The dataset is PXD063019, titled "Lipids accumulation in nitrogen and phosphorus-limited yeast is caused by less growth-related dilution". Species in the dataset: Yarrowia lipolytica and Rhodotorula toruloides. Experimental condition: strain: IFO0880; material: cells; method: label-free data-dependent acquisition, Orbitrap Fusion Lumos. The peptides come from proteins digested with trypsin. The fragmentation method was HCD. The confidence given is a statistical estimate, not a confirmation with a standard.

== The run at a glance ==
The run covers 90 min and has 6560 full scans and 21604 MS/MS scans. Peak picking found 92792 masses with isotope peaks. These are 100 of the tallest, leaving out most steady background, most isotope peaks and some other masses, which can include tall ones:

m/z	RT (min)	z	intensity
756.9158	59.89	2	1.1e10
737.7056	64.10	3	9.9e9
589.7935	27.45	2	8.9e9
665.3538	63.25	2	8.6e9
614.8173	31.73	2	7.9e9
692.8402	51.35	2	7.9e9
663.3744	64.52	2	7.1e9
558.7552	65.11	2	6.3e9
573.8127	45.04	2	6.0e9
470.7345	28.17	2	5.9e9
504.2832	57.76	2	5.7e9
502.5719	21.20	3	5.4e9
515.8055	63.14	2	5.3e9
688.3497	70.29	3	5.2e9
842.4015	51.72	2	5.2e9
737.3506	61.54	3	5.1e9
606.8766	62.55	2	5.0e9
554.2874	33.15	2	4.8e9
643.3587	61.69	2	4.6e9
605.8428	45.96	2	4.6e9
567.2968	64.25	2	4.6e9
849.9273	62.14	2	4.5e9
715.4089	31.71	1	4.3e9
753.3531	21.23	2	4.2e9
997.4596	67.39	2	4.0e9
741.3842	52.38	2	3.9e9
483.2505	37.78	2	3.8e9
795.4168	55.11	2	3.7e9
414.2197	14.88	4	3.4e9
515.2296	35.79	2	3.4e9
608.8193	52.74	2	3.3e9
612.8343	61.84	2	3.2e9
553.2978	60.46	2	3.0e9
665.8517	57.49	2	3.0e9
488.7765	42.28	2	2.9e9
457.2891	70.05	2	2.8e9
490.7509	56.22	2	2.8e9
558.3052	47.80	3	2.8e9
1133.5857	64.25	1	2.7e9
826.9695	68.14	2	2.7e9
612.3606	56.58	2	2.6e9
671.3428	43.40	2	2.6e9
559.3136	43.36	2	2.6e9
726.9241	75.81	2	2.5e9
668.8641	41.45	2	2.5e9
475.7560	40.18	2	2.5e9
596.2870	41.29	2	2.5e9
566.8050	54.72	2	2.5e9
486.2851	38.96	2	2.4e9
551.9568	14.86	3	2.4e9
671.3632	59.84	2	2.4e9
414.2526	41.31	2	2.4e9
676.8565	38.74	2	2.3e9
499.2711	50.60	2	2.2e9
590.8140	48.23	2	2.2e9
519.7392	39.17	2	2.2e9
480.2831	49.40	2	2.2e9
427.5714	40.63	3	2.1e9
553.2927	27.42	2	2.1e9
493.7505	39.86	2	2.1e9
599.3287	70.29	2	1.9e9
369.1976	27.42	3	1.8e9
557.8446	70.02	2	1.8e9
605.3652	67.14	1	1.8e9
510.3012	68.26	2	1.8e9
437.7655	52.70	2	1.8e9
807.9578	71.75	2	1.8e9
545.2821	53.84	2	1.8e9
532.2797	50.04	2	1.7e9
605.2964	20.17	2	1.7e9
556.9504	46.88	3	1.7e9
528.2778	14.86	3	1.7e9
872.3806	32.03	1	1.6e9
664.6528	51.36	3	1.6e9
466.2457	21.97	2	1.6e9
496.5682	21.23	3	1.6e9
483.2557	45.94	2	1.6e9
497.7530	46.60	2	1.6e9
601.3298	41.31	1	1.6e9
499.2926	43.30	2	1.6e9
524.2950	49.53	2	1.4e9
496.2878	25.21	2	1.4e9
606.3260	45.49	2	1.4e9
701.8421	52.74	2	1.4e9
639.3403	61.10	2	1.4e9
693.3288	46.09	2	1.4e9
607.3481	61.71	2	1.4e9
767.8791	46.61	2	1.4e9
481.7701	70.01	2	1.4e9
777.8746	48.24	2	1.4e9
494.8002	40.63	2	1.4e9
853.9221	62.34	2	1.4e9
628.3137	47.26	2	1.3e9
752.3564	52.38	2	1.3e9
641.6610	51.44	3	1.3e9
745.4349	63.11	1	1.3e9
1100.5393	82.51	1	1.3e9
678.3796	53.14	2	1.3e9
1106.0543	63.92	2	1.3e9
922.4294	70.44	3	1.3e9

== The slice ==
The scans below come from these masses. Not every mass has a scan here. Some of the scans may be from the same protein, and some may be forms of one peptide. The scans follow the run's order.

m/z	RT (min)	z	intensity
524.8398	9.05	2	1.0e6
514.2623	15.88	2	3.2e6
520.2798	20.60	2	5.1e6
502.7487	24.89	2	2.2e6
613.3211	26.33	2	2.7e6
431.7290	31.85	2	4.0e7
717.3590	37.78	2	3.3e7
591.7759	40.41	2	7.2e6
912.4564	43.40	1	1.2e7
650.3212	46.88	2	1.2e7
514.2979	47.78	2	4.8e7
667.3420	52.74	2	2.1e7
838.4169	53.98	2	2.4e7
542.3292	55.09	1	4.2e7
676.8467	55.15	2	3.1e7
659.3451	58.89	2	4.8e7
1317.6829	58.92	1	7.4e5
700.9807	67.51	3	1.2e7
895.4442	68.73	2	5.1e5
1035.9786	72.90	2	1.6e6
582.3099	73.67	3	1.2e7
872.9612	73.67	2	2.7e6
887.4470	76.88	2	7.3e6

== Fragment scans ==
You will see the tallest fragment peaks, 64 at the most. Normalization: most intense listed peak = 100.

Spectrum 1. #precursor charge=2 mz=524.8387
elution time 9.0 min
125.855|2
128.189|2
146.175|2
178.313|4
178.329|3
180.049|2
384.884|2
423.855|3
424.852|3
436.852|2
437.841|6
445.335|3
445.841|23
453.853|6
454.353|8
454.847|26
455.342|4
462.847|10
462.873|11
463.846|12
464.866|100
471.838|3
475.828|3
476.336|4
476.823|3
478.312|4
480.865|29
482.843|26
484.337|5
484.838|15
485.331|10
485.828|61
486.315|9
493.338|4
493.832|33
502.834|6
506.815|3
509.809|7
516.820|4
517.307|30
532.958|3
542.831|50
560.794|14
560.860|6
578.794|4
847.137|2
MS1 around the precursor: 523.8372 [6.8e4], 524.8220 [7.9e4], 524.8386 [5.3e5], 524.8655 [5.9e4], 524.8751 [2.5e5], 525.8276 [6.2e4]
ID: unassigned

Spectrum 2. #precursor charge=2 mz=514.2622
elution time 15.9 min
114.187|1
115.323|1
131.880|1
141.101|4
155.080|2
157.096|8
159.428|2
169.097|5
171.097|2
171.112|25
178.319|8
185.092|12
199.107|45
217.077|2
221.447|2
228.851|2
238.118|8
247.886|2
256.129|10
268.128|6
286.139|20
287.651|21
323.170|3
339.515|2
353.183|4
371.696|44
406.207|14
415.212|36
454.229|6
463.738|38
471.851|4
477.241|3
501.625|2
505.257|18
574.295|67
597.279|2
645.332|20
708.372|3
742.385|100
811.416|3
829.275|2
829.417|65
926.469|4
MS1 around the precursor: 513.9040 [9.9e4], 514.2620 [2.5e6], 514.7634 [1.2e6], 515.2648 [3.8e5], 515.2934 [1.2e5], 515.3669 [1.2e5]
ID: TPSPAPSAGSR
Assignment confidence: 98%
Source protein: Proteophosphoglycan ppg4 (AAT19DRAFT_12011, A0A2T0AF23)
What each peak is: 141.10: internal-PA-CO; 157.10: internal-PS-CO; 169.10: internal-PA; 171.11: a2; 185.09: internal-PS; 199.11: b2; 238.12: internal-SPA-H2O; 256.13: internal-SPA; 268.13: b3-H2O; 286.14: b3; 287.65: y6^2+; 323.17: y7^2+; 353.18: internal-PSPA; 371.70: y8^2+; 406.21: y9-H2O^2+; 415.21: y9^2+; 454.23: b5; 463.74: y10^2+; 477.24: y5; 505.26: precursor-H2O^2+; 574.30: y6; 645.33: y7; 742.39: y8; 829.42: y9; 926.47: y10

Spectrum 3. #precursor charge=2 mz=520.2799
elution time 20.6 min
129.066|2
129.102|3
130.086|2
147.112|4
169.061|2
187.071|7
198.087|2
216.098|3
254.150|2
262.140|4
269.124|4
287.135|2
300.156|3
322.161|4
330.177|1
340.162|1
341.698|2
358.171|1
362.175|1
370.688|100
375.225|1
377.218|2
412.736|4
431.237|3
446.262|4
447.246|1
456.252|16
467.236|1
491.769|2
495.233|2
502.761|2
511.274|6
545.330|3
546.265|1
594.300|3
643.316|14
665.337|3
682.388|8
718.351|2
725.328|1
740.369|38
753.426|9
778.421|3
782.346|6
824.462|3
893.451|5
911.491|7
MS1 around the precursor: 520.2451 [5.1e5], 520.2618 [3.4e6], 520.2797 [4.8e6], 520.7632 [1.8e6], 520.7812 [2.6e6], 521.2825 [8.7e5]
ID: GASAAHVALDK
Assignment confidence: 99%
Source protein: Helicase C-terminal domain-containing protein (AAT19DRAFT_11718, A0A2S9ZWD9)
What each peak is: 129.07: b2; 129.10: y1-H2O; 130.09: y1-NH3; 147.11: y1; 198.09: b3-H2O; 216.10: b3; 262.14: y2; 269.12: b4-H2O; 287.14: b4; 330.18: a5; 340.16: b5-H2O; 341.70: y6^2+; 358.17: b5; 375.23: y3; 377.22: y7^2+; 412.74: y8^2+; 446.26: y4; 447.25: y9-H2O^2+; 456.25: y9^2+; 467.24: a6; 491.77: y10^2+; 495.23: b6; 511.27: precursor-H2O^2+; 545.33: y5; 594.30: b7; 665.34: b8; 682.39: y6; 753.43: y7; 778.42: b9; 824.46: y8; 893.45: b10; 911.49: y9
Apparently also in the isolation window: EGIPPDQQR (2+), giving 187.07: b2; 300.16: b3; 431.24: y3; 546.27: y4; 643.32: y5; 740.37: y6

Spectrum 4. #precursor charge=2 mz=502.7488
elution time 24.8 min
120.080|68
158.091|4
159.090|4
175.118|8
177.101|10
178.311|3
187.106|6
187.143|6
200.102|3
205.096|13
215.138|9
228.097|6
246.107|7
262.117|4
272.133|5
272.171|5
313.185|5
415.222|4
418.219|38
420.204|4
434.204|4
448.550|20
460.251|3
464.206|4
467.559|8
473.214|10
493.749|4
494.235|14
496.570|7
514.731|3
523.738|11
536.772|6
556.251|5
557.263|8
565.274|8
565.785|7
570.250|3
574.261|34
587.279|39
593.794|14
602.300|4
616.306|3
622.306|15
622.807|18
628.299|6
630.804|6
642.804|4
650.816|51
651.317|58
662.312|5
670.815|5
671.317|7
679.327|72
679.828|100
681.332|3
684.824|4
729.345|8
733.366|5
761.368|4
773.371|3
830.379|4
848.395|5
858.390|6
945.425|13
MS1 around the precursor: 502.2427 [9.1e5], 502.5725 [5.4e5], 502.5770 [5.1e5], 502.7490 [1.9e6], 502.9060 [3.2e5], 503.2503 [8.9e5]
ID: RDTVDWGR
Assignment confidence: 50%
Source protein: Helicase C-terminal domain-containing protein (AAT19DRAFT_11718, A0A2S9ZWD9), if the peptide is right
What each peak is: 158.09: y1-NH3; 159.09: immonium W; 175.12: y1; 272.13: b2; 418.22: y3; 493.75: precursor-H2O^2+; 494.24: precursor-NH3^2+; 570.25: b5-NH3; 587.28: b5; 733.37: y6; 773.37: b6; 830.38: b7; 848.40: y7
Apparently also in the isolation window: SGTLTTSETAHNMR (3+), giving 246.11: b3; 420.20: y3; 557.26: y4; 628.30: y5; 729.35: y6; 858.39: y7; 945.43: y8

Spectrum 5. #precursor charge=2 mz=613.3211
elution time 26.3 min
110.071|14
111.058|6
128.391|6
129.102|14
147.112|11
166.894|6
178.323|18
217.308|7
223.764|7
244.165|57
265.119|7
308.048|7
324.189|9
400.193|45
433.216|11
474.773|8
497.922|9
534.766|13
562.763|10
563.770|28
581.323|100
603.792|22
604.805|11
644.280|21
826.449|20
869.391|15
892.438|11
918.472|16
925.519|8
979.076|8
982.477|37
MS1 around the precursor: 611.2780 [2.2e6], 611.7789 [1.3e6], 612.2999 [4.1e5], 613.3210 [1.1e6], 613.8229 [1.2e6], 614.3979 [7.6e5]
ID: RQDPM[Oxidation]PQLPK
Assignment confidence: 99%
Source protein: Mitogen-activated protein kinase (AAT19DRAFT_15052, A0A2T0A9Q7)
What each peak is: 129.10: y1-H2O; 147.11: y1; 244.17: y2; 400.19: b3; 581.32: precursor-CH4SO^2+; 604.81: precursor-NH3^2+; 644.28: b5; 826.45: y7; 869.39: b7; 918.47: b8-CH4SO; 982.48: b8

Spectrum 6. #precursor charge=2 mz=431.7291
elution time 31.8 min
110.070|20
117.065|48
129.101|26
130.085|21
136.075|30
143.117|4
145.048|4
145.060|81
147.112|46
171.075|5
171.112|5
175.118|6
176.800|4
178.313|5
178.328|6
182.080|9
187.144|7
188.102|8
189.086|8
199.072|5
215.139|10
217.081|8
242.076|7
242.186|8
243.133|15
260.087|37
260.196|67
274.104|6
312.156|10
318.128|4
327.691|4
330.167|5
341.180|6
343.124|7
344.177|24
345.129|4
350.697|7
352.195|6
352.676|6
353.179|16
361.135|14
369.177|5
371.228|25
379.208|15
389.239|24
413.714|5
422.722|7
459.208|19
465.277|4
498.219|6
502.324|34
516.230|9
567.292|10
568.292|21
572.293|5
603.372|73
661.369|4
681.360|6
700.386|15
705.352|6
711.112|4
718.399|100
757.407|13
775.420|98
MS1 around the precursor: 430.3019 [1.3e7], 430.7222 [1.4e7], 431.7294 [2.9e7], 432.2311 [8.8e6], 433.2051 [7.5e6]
ID: SGDTLEIK
Assignment confidence: 99%
Source protein: 3-oxo-5-alpha-steroid 4-dehydrogenase-domain containing protein (AAT19DRAFT_16241, A0A2T0A633)
What each peak is: 117.07: a2; 129.10: y1-H2O; 130.09: y1-NH3; 145.06: b2; 147.11: y1; 187.14: internal-TL-CO; 189.09: internal-DT-CO; 199.07: internal-DT-H2O; 215.14: internal-TL; 217.08: internal-DT; 242.08: b3-H2O; 242.19: y2-H2O; 243.13: internal-LE; 260.09: b3; 260.20: y2; 274.10: internal-GDT; 312.16: internal-DTL-H2O; 330.17: internal-DTL; 343.12: b4-H2O; 350.70: y6-H2O^2+; 361.14: b4; 371.23: y3-H2O; 379.21: y7-H2O^2+; 389.24: y3; 422.72: precursor-H2O^2+; 459.21: internal-DTLE; 502.32: y4; 603.37: y5; 700.39: y6-H2O; 718.40: y6; 757.41: y7-H2O; 775.42: y7

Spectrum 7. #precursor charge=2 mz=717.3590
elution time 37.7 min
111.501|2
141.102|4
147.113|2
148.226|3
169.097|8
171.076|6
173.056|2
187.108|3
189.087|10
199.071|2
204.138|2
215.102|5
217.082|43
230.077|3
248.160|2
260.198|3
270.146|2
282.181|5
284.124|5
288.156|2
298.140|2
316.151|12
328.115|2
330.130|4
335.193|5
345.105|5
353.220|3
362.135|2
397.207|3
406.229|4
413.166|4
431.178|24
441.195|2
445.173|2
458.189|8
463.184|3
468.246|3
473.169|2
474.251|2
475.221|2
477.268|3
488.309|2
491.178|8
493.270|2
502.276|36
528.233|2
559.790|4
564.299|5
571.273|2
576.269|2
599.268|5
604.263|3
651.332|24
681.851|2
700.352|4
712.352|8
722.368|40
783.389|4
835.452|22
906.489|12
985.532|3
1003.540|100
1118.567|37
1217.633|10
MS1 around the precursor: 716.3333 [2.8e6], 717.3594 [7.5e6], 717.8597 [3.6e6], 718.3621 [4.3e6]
ID: TDVDPALASSAASTK
Assignment confidence: 99%
Source protein: Proteophosphoglycan ppg4 (AAT19DRAFT_12011, A0A2T0AF23)
What each peak is: 141.10: internal-PA-CO; 147.11: y1; 169.10: internal-PA; 187.11: internal-DV-CO; 189.09: a2; 199.07: b2-H2O; 215.10: internal-DV; 217.08: b2; 248.16: y2; 282.18: internal-PAL; 284.12: internal-DPA; 288.16: a3; 298.14: b3-H2O; 316.15: b3; 330.13: internal-DVD; 335.19: y3; 353.22: internal-PALA; 397.21: internal-DPAL; 406.23: y4; 413.17: b4-H2O; 431.18: b4; 477.27: y5; 493.27: y11-H2O^2+; 502.28: y11^2+; 528.23: b5; 559.79: y12^2+; 564.30: y6; 571.27: a6; 599.27: b6; 651.33: y7; 712.35: b7; 722.37: y8; 783.39: b8; 835.45: y9; 906.49: y10; 985.53: y11-H2O; 1003.54: y11; 1118.57: y12; 1217.63: y13

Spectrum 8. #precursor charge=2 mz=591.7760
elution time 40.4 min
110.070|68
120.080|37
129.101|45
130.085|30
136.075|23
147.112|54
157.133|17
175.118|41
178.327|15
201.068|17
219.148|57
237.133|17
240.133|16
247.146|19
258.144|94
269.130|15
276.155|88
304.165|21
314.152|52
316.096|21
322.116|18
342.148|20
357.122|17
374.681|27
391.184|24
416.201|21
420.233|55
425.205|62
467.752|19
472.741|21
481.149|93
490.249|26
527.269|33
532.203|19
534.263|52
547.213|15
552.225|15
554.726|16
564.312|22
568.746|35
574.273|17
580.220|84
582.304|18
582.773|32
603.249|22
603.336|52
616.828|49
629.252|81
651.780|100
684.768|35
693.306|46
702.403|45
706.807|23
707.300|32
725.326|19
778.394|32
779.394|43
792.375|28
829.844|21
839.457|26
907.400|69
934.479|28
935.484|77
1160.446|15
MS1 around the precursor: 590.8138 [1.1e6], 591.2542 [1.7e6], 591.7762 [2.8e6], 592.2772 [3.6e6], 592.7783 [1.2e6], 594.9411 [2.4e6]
ID: DC[Nethylmaleimide]HVIVDEK
Assignment confidence: 99%
Source protein: RBR-type E3 ubiquitin transferase (FGENESH: predicted gene_9.93, A0A0K3CNY1)
What each peak is: 110.07: immonium H; 129.10: y1-H2O; 130.09: y1-NH3; 147.11: y1; 237.13: internal-HV; 258.14: y2-H2O; 276.16: y2; 316.10: a2; 391.18: y3; 420.23: y7^2+; 481.15: b3; 490.25: y4; 534.26: y8^2+; 552.23: a4; 580.22: b4; 582.77: precursor-H2O^2+; 603.34: y5; 693.31: b5; 702.40: y6; 792.38: b6; 839.46: y7; 907.40: b7

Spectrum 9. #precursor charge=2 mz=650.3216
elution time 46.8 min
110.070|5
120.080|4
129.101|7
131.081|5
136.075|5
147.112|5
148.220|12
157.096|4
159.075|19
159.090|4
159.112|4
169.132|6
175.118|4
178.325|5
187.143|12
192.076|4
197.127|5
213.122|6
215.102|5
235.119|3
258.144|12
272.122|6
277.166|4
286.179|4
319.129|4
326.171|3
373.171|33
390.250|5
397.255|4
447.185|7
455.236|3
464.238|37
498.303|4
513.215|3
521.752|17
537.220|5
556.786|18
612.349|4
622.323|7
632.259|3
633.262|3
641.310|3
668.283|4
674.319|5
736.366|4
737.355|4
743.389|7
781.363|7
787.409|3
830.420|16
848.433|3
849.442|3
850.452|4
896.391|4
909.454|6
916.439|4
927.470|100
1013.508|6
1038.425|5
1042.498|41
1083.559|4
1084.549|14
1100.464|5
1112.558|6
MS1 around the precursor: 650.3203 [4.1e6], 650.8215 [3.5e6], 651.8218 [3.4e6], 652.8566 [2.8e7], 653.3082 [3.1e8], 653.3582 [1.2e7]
ID: TGVDPSMNTHLK
Assignment confidence: 99%
Source protein: RBR-type E3 ubiquitin transferase (FGENESH: predicted gene_9.93, A0A0K3CNY1)
What each peak is: 110.07: immonium H; 129.10: y1-H2O; 131.08: a2; 147.11: y1; 157.10: internal-GV; 159.08: b2; 215.10: internal-VD; 258.14: b3; 272.12: internal-GVD; 373.17: b4; 397.26: y3; 455.24: y8-H2O^2+; 464.24: y8^2+; 498.30: y4; 521.75: y9^2+; 612.35: y5; 641.31: precursor-H2O^2+; 668.28: internal-PSMNTH; 743.39: y6; 830.42: y7; 909.45: y8-H2O; 927.47: y8; 1042.50: y9

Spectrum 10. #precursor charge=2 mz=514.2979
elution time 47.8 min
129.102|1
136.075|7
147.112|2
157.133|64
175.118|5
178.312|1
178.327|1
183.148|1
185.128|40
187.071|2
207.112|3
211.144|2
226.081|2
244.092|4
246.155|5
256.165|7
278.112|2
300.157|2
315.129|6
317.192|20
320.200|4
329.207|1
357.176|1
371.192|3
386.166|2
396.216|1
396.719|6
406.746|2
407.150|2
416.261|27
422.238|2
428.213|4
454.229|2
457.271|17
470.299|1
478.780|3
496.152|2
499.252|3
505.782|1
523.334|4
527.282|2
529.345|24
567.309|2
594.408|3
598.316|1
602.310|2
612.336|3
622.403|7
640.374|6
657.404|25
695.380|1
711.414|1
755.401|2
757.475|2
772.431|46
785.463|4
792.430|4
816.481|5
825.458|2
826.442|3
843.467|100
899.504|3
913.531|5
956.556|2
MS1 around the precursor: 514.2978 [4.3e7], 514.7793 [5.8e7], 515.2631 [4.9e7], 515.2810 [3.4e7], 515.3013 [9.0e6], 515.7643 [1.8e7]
ID: ALADQLVAAR
Assignment confidence: 99%
Source protein: Fms-interacting protein-domain containing protein (FGENESH: predicted gene_8.188, A0A0K3CIK1)
What each peak is: 157.13: a2; 175.12: y1; 185.13: b2; 187.07: internal-AD; 244.09: internal-DQ; 246.16: y2; 256.17: b3; 300.16: internal-LAD; 315.13: internal-ADQ; 317.19: y3; 329.21: y6^2+; 357.18: internal-DQL; 371.19: b4; 416.26: y4; 422.24: y8^2+; 428.21: internal-LADQ; 478.78: y9^2+; 499.25: b5; 505.78: precursor-NH3^2+; 529.35: y5; 612.34: b6; 640.37: y6-NH3; 657.40: y6; 755.40: y7-NH3; 772.43: y7; 825.46: y8-H2O; 826.44: y8-NH3; 843.47: y8; 956.56: y9

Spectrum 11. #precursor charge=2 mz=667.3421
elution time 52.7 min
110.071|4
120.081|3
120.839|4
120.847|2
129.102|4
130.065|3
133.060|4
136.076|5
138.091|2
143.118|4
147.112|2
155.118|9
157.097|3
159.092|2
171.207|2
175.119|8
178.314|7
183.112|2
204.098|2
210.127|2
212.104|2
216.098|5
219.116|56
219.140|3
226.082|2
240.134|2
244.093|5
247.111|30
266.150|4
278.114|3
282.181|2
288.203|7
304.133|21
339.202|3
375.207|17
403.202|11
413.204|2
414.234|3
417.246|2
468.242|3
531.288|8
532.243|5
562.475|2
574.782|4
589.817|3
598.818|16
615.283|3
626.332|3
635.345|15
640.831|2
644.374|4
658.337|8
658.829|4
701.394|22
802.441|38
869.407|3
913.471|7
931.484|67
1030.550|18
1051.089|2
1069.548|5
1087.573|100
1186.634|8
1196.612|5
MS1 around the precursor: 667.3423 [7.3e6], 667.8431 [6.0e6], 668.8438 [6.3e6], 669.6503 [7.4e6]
ID: M[Oxidation]VGVETGLNELR
Assignment confidence: 99%
Source protein: BY PROTMAP: gi|647403466|emb|CDR49580.1| RHTO0S28e00892g1_1 [Rhodosporidium toruloides] (FGENESH: predicted gene_5.225, A0A0K3CAR3)
What each peak is: 129.10: internal-VG-CO; 157.10: internal-VG; 175.12: y1; 183.11: b2-CH4SO; 216.10: internal-NE-CO; 219.12: a2; 226.08: internal-NE-H2O; 240.13: b3-CH4SO; 244.09: internal-NE; 247.11: b2; 288.20: y2; 304.13: b3; 339.20: b4-CH4SO; 375.21: a4; 403.20: b4; 417.25: y3; 468.24: b5-CH4SO; 531.29: y4; 532.24: b5; 615.28: b6-H2O; 635.35: precursor-CH4SO^2+; 644.37: y5; 658.34: precursor-H2O^2+; 658.83: precursor-NH3^2+; 701.39: y6; 802.44: y7; 913.47: y8-H2O; 931.48: y8; 1030.55: y9; 1087.57: y10; 1186.63: y11

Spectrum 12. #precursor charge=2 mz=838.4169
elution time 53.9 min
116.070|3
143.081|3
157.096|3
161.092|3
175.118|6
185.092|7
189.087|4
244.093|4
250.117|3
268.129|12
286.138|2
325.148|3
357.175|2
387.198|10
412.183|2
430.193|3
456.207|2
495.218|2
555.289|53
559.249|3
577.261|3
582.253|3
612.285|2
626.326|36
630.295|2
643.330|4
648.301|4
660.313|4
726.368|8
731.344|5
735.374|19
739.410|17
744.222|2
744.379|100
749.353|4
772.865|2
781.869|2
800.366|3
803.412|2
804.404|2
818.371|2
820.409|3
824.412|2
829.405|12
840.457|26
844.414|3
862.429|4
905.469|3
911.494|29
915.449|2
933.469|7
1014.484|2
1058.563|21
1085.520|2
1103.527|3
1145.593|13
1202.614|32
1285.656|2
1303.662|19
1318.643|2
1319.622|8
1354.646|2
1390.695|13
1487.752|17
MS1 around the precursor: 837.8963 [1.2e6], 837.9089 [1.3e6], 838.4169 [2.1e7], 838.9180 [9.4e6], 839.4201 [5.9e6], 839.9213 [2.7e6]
ID: STPSTGSFATLAPAPDR
Assignment confidence: 99%
Source protein: Proteophosphoglycan ppg4 (AAT19DRAFT_12011, A0A2T0AF23)
What each peak is: 157.10: internal-PS-CO; 161.09: a2; 175.12: y1; 185.09: internal-PS; 189.09: b2; 268.13: b3-H2O; 286.14: b3; 387.20: y3; 430.19: internal-PSTGS; 456.21: b5-H2O; 555.29: y5; 577.26: internal-PSTGSF; 626.33: y6; 643.33: y13-H2O^2+; 735.37: y15-H2O^2+; 739.41: y7; 744.38: y15^2+; 818.37: b9-H2O; 829.41: precursor-H2O^2+; 840.46: y8; 911.49: y9; 1058.56: y10; 1103.53: b12-H2O; 1145.59: y11; 1202.61: y12; 1285.66: y13-H2O; 1303.66: y13; 1390.70: y14; 1487.75: y15

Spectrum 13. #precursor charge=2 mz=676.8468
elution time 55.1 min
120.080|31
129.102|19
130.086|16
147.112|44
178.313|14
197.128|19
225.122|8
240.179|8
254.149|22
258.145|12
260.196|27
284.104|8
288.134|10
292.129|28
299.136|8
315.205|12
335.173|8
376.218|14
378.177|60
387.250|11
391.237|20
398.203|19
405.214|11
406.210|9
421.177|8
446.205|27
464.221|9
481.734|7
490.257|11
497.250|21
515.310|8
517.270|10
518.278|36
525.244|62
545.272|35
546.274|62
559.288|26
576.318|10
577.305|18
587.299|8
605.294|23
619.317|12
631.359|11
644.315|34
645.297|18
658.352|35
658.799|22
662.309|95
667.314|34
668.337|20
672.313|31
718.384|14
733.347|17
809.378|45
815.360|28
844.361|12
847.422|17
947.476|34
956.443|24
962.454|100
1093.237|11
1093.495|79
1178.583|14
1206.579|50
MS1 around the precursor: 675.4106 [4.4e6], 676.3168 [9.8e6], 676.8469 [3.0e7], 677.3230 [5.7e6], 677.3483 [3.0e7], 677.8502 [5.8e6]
ID: RAVEYVEDMLK
Assignment confidence: 90%
Source protein: RBR-type E3 ubiquitin transferase (FGENESH: predicted gene_9.93, A0A0K3CNY1)
What each peak is: 129.10: y1-H2O; 130.09: y1-NH3; 147.11: y1; 260.20: y2; 391.24: y3; 481.73: b8^2+; 619.32: b5; 668.34: precursor-NH3^2+; 718.38: b6; 847.42: b7; 962.45: b8; 1093.50: b9; 1178.58: y10-H2O; 1206.58: b10

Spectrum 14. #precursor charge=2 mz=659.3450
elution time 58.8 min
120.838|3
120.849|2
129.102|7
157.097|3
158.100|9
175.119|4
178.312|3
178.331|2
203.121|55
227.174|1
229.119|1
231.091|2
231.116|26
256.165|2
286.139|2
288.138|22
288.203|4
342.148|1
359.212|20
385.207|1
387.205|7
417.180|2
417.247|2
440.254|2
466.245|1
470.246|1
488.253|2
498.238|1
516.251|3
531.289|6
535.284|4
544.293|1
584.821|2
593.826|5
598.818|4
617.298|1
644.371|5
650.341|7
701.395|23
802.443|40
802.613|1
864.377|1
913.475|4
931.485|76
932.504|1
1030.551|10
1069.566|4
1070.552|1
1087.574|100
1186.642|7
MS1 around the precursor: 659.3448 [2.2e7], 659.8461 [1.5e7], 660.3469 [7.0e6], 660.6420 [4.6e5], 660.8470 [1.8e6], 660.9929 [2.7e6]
Relative to scan 11, the neutral mass is about 15.99 Da lighter. The peaks in common include that scan's y4, y5, y6, y7, y8, y9, y10 and y11. Moved by the same mass: that scan's b2 to 231.12, b3 to 288.14, b4 to 387.21, b5 to 516.25.
ID: MVGVETGLNELR
Assignment confidence: 99%
Source protein: BY PROTMAP: gi|647403466|emb|CDR49580.1| RHTO0S28e00892g1_1 [Rhodosporidium toruloides] (FGENESH: predicted gene_5.225, A0A0K3CAR3)
What each peak is: 129.10: internal-VG-CO; 157.10: internal-VG; 175.12: y1; 203.12: a2; 229.12: internal-VE; 231.12: b2; 256.17: internal-VGV; 286.14: internal-GVE; 288.14: b3; 288.20: y2; 359.21: a4; 385.21: internal-VGVE; 387.21: b4; 417.25: y3; 466.25: y8^2+; 488.25: a5; 498.24: b5-H2O; 516.25: b5; 531.29: y4; 535.28: y10-H2O^2+; 544.29: y10^2+; 584.82: y11-H2O^2+; 593.83: y11^2+; 617.30: b6; 644.37: y5; 650.34: precursor-H2O^2+; 701.40: y6; 802.44: y7; 913.48: y8-H2O; 931.49: y8; 1030.55: y9; 1069.57: y10-H2O; 1070.55: y10-NH3; 1087.57: y10; 1186.64: y11

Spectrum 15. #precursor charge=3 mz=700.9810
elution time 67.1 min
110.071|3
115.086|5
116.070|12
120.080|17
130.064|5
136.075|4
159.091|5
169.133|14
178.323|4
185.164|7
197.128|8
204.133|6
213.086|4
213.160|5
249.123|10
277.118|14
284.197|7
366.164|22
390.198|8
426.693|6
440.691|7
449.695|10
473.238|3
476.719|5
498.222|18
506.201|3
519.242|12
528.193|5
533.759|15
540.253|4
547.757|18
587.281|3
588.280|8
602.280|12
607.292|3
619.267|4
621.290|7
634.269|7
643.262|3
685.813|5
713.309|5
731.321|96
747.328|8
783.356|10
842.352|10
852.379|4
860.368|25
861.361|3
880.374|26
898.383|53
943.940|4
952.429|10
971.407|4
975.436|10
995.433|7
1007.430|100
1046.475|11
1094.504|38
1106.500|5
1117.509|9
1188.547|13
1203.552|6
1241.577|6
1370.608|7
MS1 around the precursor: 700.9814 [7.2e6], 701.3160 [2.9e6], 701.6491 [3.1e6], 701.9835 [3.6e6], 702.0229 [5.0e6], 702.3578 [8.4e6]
ID: GPTHFGWDPVFEPDEGEGK
Assignment confidence: 99%
Source protein: Inosine triphosphate pyrophosphatase (FGENESH: predicted gene_5.126, A0A0K3CDU4)
What each peak is: 110.07: immonium H; 120.08: immonium F; 159.09: immonium W; 169.13: internal-PV-CO; 197.13: internal-PV; 204.13: y2; 213.09: internal-DP; 249.12: internal-FE-CO; 277.12: internal-FE; 366.16: y7^2+; 390.20: y4; 440.69: b8-H2O^2+; 449.70: b8^2+; 473.24: internal-PVFE; 498.22: b9^2+; 506.20: internal-FGWD; 519.24: y5; 528.19: internal-PDEGE; 540.25: b5; 547.76: b10^2+; 602.28: y11^2+; 621.29: b11^2+; 634.27: y6; 685.81: b12^2+; 713.31: y7-H2O; 731.32: y7; 783.36: b7; 842.35: y8-H2O; 860.37: y8; 880.37: b8-H2O; 898.38: b8; 995.43: b9; 1007.43: y9; 1094.50: b10; 1106.50: y10; 1203.55: y11; 1241.58: b11; 1370.61: b12

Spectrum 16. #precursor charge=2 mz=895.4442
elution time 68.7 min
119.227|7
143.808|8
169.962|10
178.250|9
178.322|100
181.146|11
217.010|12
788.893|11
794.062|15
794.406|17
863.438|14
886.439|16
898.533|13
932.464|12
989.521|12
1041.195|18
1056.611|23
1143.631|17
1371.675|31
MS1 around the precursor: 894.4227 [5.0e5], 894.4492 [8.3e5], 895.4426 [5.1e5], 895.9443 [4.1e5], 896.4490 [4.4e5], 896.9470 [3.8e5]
ID: VATM[Oxidation]C[Nethylmaleimide]SGTESPILALR
Assignment confidence: 90%
Source protein: Helicase C-terminal domain-containing protein (AAT19DRAFT_11718, A0A2S9ZWD9)
What each peak is: 886.44: precursor-H2O^2+; 898.53: y8; 1056.61: y10; 1143.63: y11; 1371.68: y12

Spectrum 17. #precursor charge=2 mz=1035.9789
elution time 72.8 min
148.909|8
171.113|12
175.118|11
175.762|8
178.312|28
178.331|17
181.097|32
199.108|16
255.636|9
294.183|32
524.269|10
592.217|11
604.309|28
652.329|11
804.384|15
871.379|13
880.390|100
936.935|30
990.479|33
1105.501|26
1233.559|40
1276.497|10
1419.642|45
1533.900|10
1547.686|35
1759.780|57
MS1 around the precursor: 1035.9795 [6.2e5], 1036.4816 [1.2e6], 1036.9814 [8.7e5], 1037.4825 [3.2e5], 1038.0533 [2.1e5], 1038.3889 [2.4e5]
ID: PTLPDGAWQDWAEAQTER
Assignment confidence: 99%
Source protein: Helicase C-terminal domain-containing protein (AAT19DRAFT_11718, A0A2S9ZWD9)
What each peak is: 171.11: a2; 175.12: y1; 181.10: b2-H2O; 199.11: b2; 294.18: b3-H2O; 524.27: b5; 604.31: y5; 652.33: b7; 804.38: y7; 871.38: y15-H2O^2+; 880.39: y15^2+; 936.94: y16^2+; 990.48: y8; 1105.50: y9; 1233.56: y10; 1419.64: y11; 1547.69: y13; 1759.78: y15

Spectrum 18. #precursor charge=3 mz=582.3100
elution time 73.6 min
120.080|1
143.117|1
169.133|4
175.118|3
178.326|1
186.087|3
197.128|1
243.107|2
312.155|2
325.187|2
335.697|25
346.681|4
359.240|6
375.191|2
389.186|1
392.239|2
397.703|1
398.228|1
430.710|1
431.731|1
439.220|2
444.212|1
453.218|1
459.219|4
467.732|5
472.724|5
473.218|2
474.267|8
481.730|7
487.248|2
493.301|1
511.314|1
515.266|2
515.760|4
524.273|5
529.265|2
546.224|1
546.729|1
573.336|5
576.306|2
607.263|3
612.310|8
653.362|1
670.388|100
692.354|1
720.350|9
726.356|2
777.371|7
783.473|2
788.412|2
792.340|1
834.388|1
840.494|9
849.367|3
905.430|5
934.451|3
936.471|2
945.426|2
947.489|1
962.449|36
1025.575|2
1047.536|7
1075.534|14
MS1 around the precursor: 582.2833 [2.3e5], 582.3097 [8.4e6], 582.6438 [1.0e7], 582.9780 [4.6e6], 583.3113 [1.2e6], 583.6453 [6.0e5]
ID: GMRDFIGQGLPVDIAR
Assignment confidence: 99%
Source protein: Large ribosomal subunit protein mL43 (FGENESH: predicted gene_17.149, A0A0K3CSD2)
What each peak is: 120.08: immonium F; 169.13: internal-PV-CO; 175.12: y1; 186.09: internal-GQ; 197.13: internal-PV; 243.11: internal-GQG; 312.16: internal-PVD; 335.70: y6^2+; 359.24: y3; 389.19: b7^2+; 392.24: y7^2+; 444.21: b8-H2O^2+; 453.22: b8^2+; 472.72: b9-H2O^2+; 473.22: b9-NH3^2+; 474.27: y4; 481.73: b9^2+; 529.27: b10-H2O^2+; 573.34: y5; 576.31: precursor-H2O^3+; 607.26: b5; 653.36: y6-NH3; 670.39: y6; 692.35: a6; 720.35: b6; 777.37: b7; 783.47: y7; 840.49: y8; 905.43: b8; 934.45: a9; 945.43: b9-NH3; 962.45: b9; 1025.58: y10; 1047.54: a10; 1075.53: b10

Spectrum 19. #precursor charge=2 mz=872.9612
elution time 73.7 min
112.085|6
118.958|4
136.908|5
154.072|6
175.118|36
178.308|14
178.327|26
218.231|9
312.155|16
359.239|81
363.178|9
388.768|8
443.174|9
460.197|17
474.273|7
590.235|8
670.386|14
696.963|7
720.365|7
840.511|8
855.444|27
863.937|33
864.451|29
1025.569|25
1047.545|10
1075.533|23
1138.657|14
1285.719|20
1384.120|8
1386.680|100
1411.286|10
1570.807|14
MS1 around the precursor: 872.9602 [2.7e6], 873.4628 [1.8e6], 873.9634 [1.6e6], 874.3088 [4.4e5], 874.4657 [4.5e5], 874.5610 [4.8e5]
The same neutral mass as scan 18, in a different charge state and at about the same time. Shared peaks include scan 18's b10, y1, y3, y6 and y10.
ID: GMRDFIGQGLPVDIAR
Assignment confidence: 90%
Source protein: Large ribosomal subunit protein mL43 (FGENESH: predicted gene_17.149, A0A0K3CSD2)
What each peak is: 112.09: immonium R-NH3; 175.12: y1; 312.16: internal-PVD; 359.24: y3; 443.17: b4-NH3; 460.20: b4; 590.24: b5-NH3; 670.39: y6; 864.45: precursor-NH3^2+; 1025.57: y10; 1047.55: a10; 1075.53: b10; 1138.66: y11; 1285.72: y12; 1386.68: b13; 1570.81: b15

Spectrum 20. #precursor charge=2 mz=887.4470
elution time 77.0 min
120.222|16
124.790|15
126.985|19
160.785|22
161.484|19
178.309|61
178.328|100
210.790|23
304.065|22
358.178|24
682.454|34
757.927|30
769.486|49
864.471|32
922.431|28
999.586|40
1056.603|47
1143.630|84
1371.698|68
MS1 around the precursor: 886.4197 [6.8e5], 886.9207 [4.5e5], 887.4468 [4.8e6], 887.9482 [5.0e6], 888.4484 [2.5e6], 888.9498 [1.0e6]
Against scan 16, this peptide measures about 15.99 Da lighter. Recurring here: that scan's y10, y11 and y12.
ID: VATMC[Nethylmaleimide]SGTESPILALR
Assignment confidence: 90%
Source protein: Helicase C-terminal domain-containing protein (AAT19DRAFT_11718, A0A2S9ZWD9)
What each peak is: 682.45: y6; 769.49: y7; 999.59: y9; 1056.60: y10; 1143.63: y11; 1371.70: y12

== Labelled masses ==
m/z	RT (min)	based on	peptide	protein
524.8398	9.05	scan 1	unknown	-
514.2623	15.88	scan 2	TPSPAPSAGSR	Proteophosphoglycan ppg4 (A0A2T0AF23)
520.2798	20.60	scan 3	GASAAHVALDK	Helicase C-terminal domain-containing protein (A0A2S9ZWD9)
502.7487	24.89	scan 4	RDTVDWGR (uncertain)	Helicase C-terminal domain-containing protein (A0A2S9ZWD9), if the peptide is right
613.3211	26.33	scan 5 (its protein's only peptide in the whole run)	RQDPM[Oxidation]PQLPK	Mitogen-activated protein kinase (A0A2T0A9Q7) (rests on one peptide)
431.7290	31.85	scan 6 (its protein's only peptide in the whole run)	SGDTLEIK	3-oxo-5-alpha-steroid 4-dehydrogenase-domain containing protein (A0A2T0A633) (rests on one peptide)
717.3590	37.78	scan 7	TDVDPALASSAASTK	Proteophosphoglycan ppg4 (A0A2T0AF23)
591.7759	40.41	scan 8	DC[Nethylmaleimide]HVIVDEK	RBR-type E3 ubiquitin transferase (A0A0K3CNY1)
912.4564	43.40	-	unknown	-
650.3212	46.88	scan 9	TGVDPSMNTHLK	RBR-type E3 ubiquitin transferase (A0A0K3CNY1)
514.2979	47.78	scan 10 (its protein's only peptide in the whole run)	ALADQLVAAR	Fms-interacting protein-domain containing protein (A0A0K3CIK1) (rests on one peptide)
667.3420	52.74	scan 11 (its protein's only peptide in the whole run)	M[Oxidation]VGVETGLNELR	BY PROTMAP: gi|647403466|emb|CDR49580.1| RHTO0S28e00892g1_1 [Rhodosporidium toruloides] (A0A0K3CAR3) (rests on one peptide)
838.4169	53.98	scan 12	STPSTGSFATLAPAPDR	Proteophosphoglycan ppg4 (A0A2T0AF23)
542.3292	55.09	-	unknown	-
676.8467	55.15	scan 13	RAVEYVEDMLK	RBR-type E3 ubiquitin transferase (A0A0K3CNY1)
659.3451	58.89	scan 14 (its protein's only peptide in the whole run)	MVGVETGLNELR	BY PROTMAP: gi|647403466|emb|CDR49580.1| RHTO0S28e00892g1_1 [Rhodosporidium toruloides] (A0A0K3CAR3) (rests on one peptide)
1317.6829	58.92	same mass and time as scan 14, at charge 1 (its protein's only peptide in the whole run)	MVGVETGLNELR	BY PROTMAP: gi|647403466|emb|CDR49580.1| RHTO0S28e00892g1_1 [Rhodosporidium toruloides] (A0A0K3CAR3) (rests on one peptide)
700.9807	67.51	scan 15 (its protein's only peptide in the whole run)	GPTHFGWDPVFEPDEGEGK	Inosine triphosphate pyrophosphatase (A0A0K3CDU4) (rests on one peptide)
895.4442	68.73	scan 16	VATM[Oxidation]C[Nethylmaleimide]SGTESPILALR	Helicase C-terminal domain-containing protein (A0A2S9ZWD9)
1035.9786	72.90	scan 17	PTLPDGAWQDWAEAQTER	Helicase C-terminal domain-containing protein (A0A2S9ZWD9)
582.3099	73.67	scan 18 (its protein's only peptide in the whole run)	GMRDFIGQGLPVDIAR	Large ribosomal subunit protein mL43 (A0A0K3CSD2) (rests on one peptide)
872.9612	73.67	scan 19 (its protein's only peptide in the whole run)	GMRDFIGQGLPVDIAR	Large ribosomal subunit protein mL43 (A0A0K3CSD2) (rests on one peptide)
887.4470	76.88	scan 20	VATMC[Nethylmaleimide]SGTESPILALR	Helicase C-terminal domain-containing protein (A0A2S9ZWD9)

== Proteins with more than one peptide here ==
- Scans 2, 7 and 12: 3 peptides of Proteophosphoglycan ppg4 (AAT19DRAFT_12011, A0A2T0AF23). These scans cover residues 224-234, 563-579 and 1924-1938 of its 2069 residues.
- Scans 3, 16, 17 and 20: 3 peptides of Helicase C-terminal domain-containing protein (AAT19DRAFT_11718, A0A2S9ZWD9). These scans cover residues 71-86, 352-369 and 1301-1311 of its 2424 residues. Scan 4 may belong here too.
- Scans 8, 9 and 13: 3 peptides of RBR-type E3 ubiquitin transferase (FGENESH: predicted gene_9.93, A0A0K3CNY1). These scans cover residues 154-165, 442-452 and 554-562 of its 885 residues.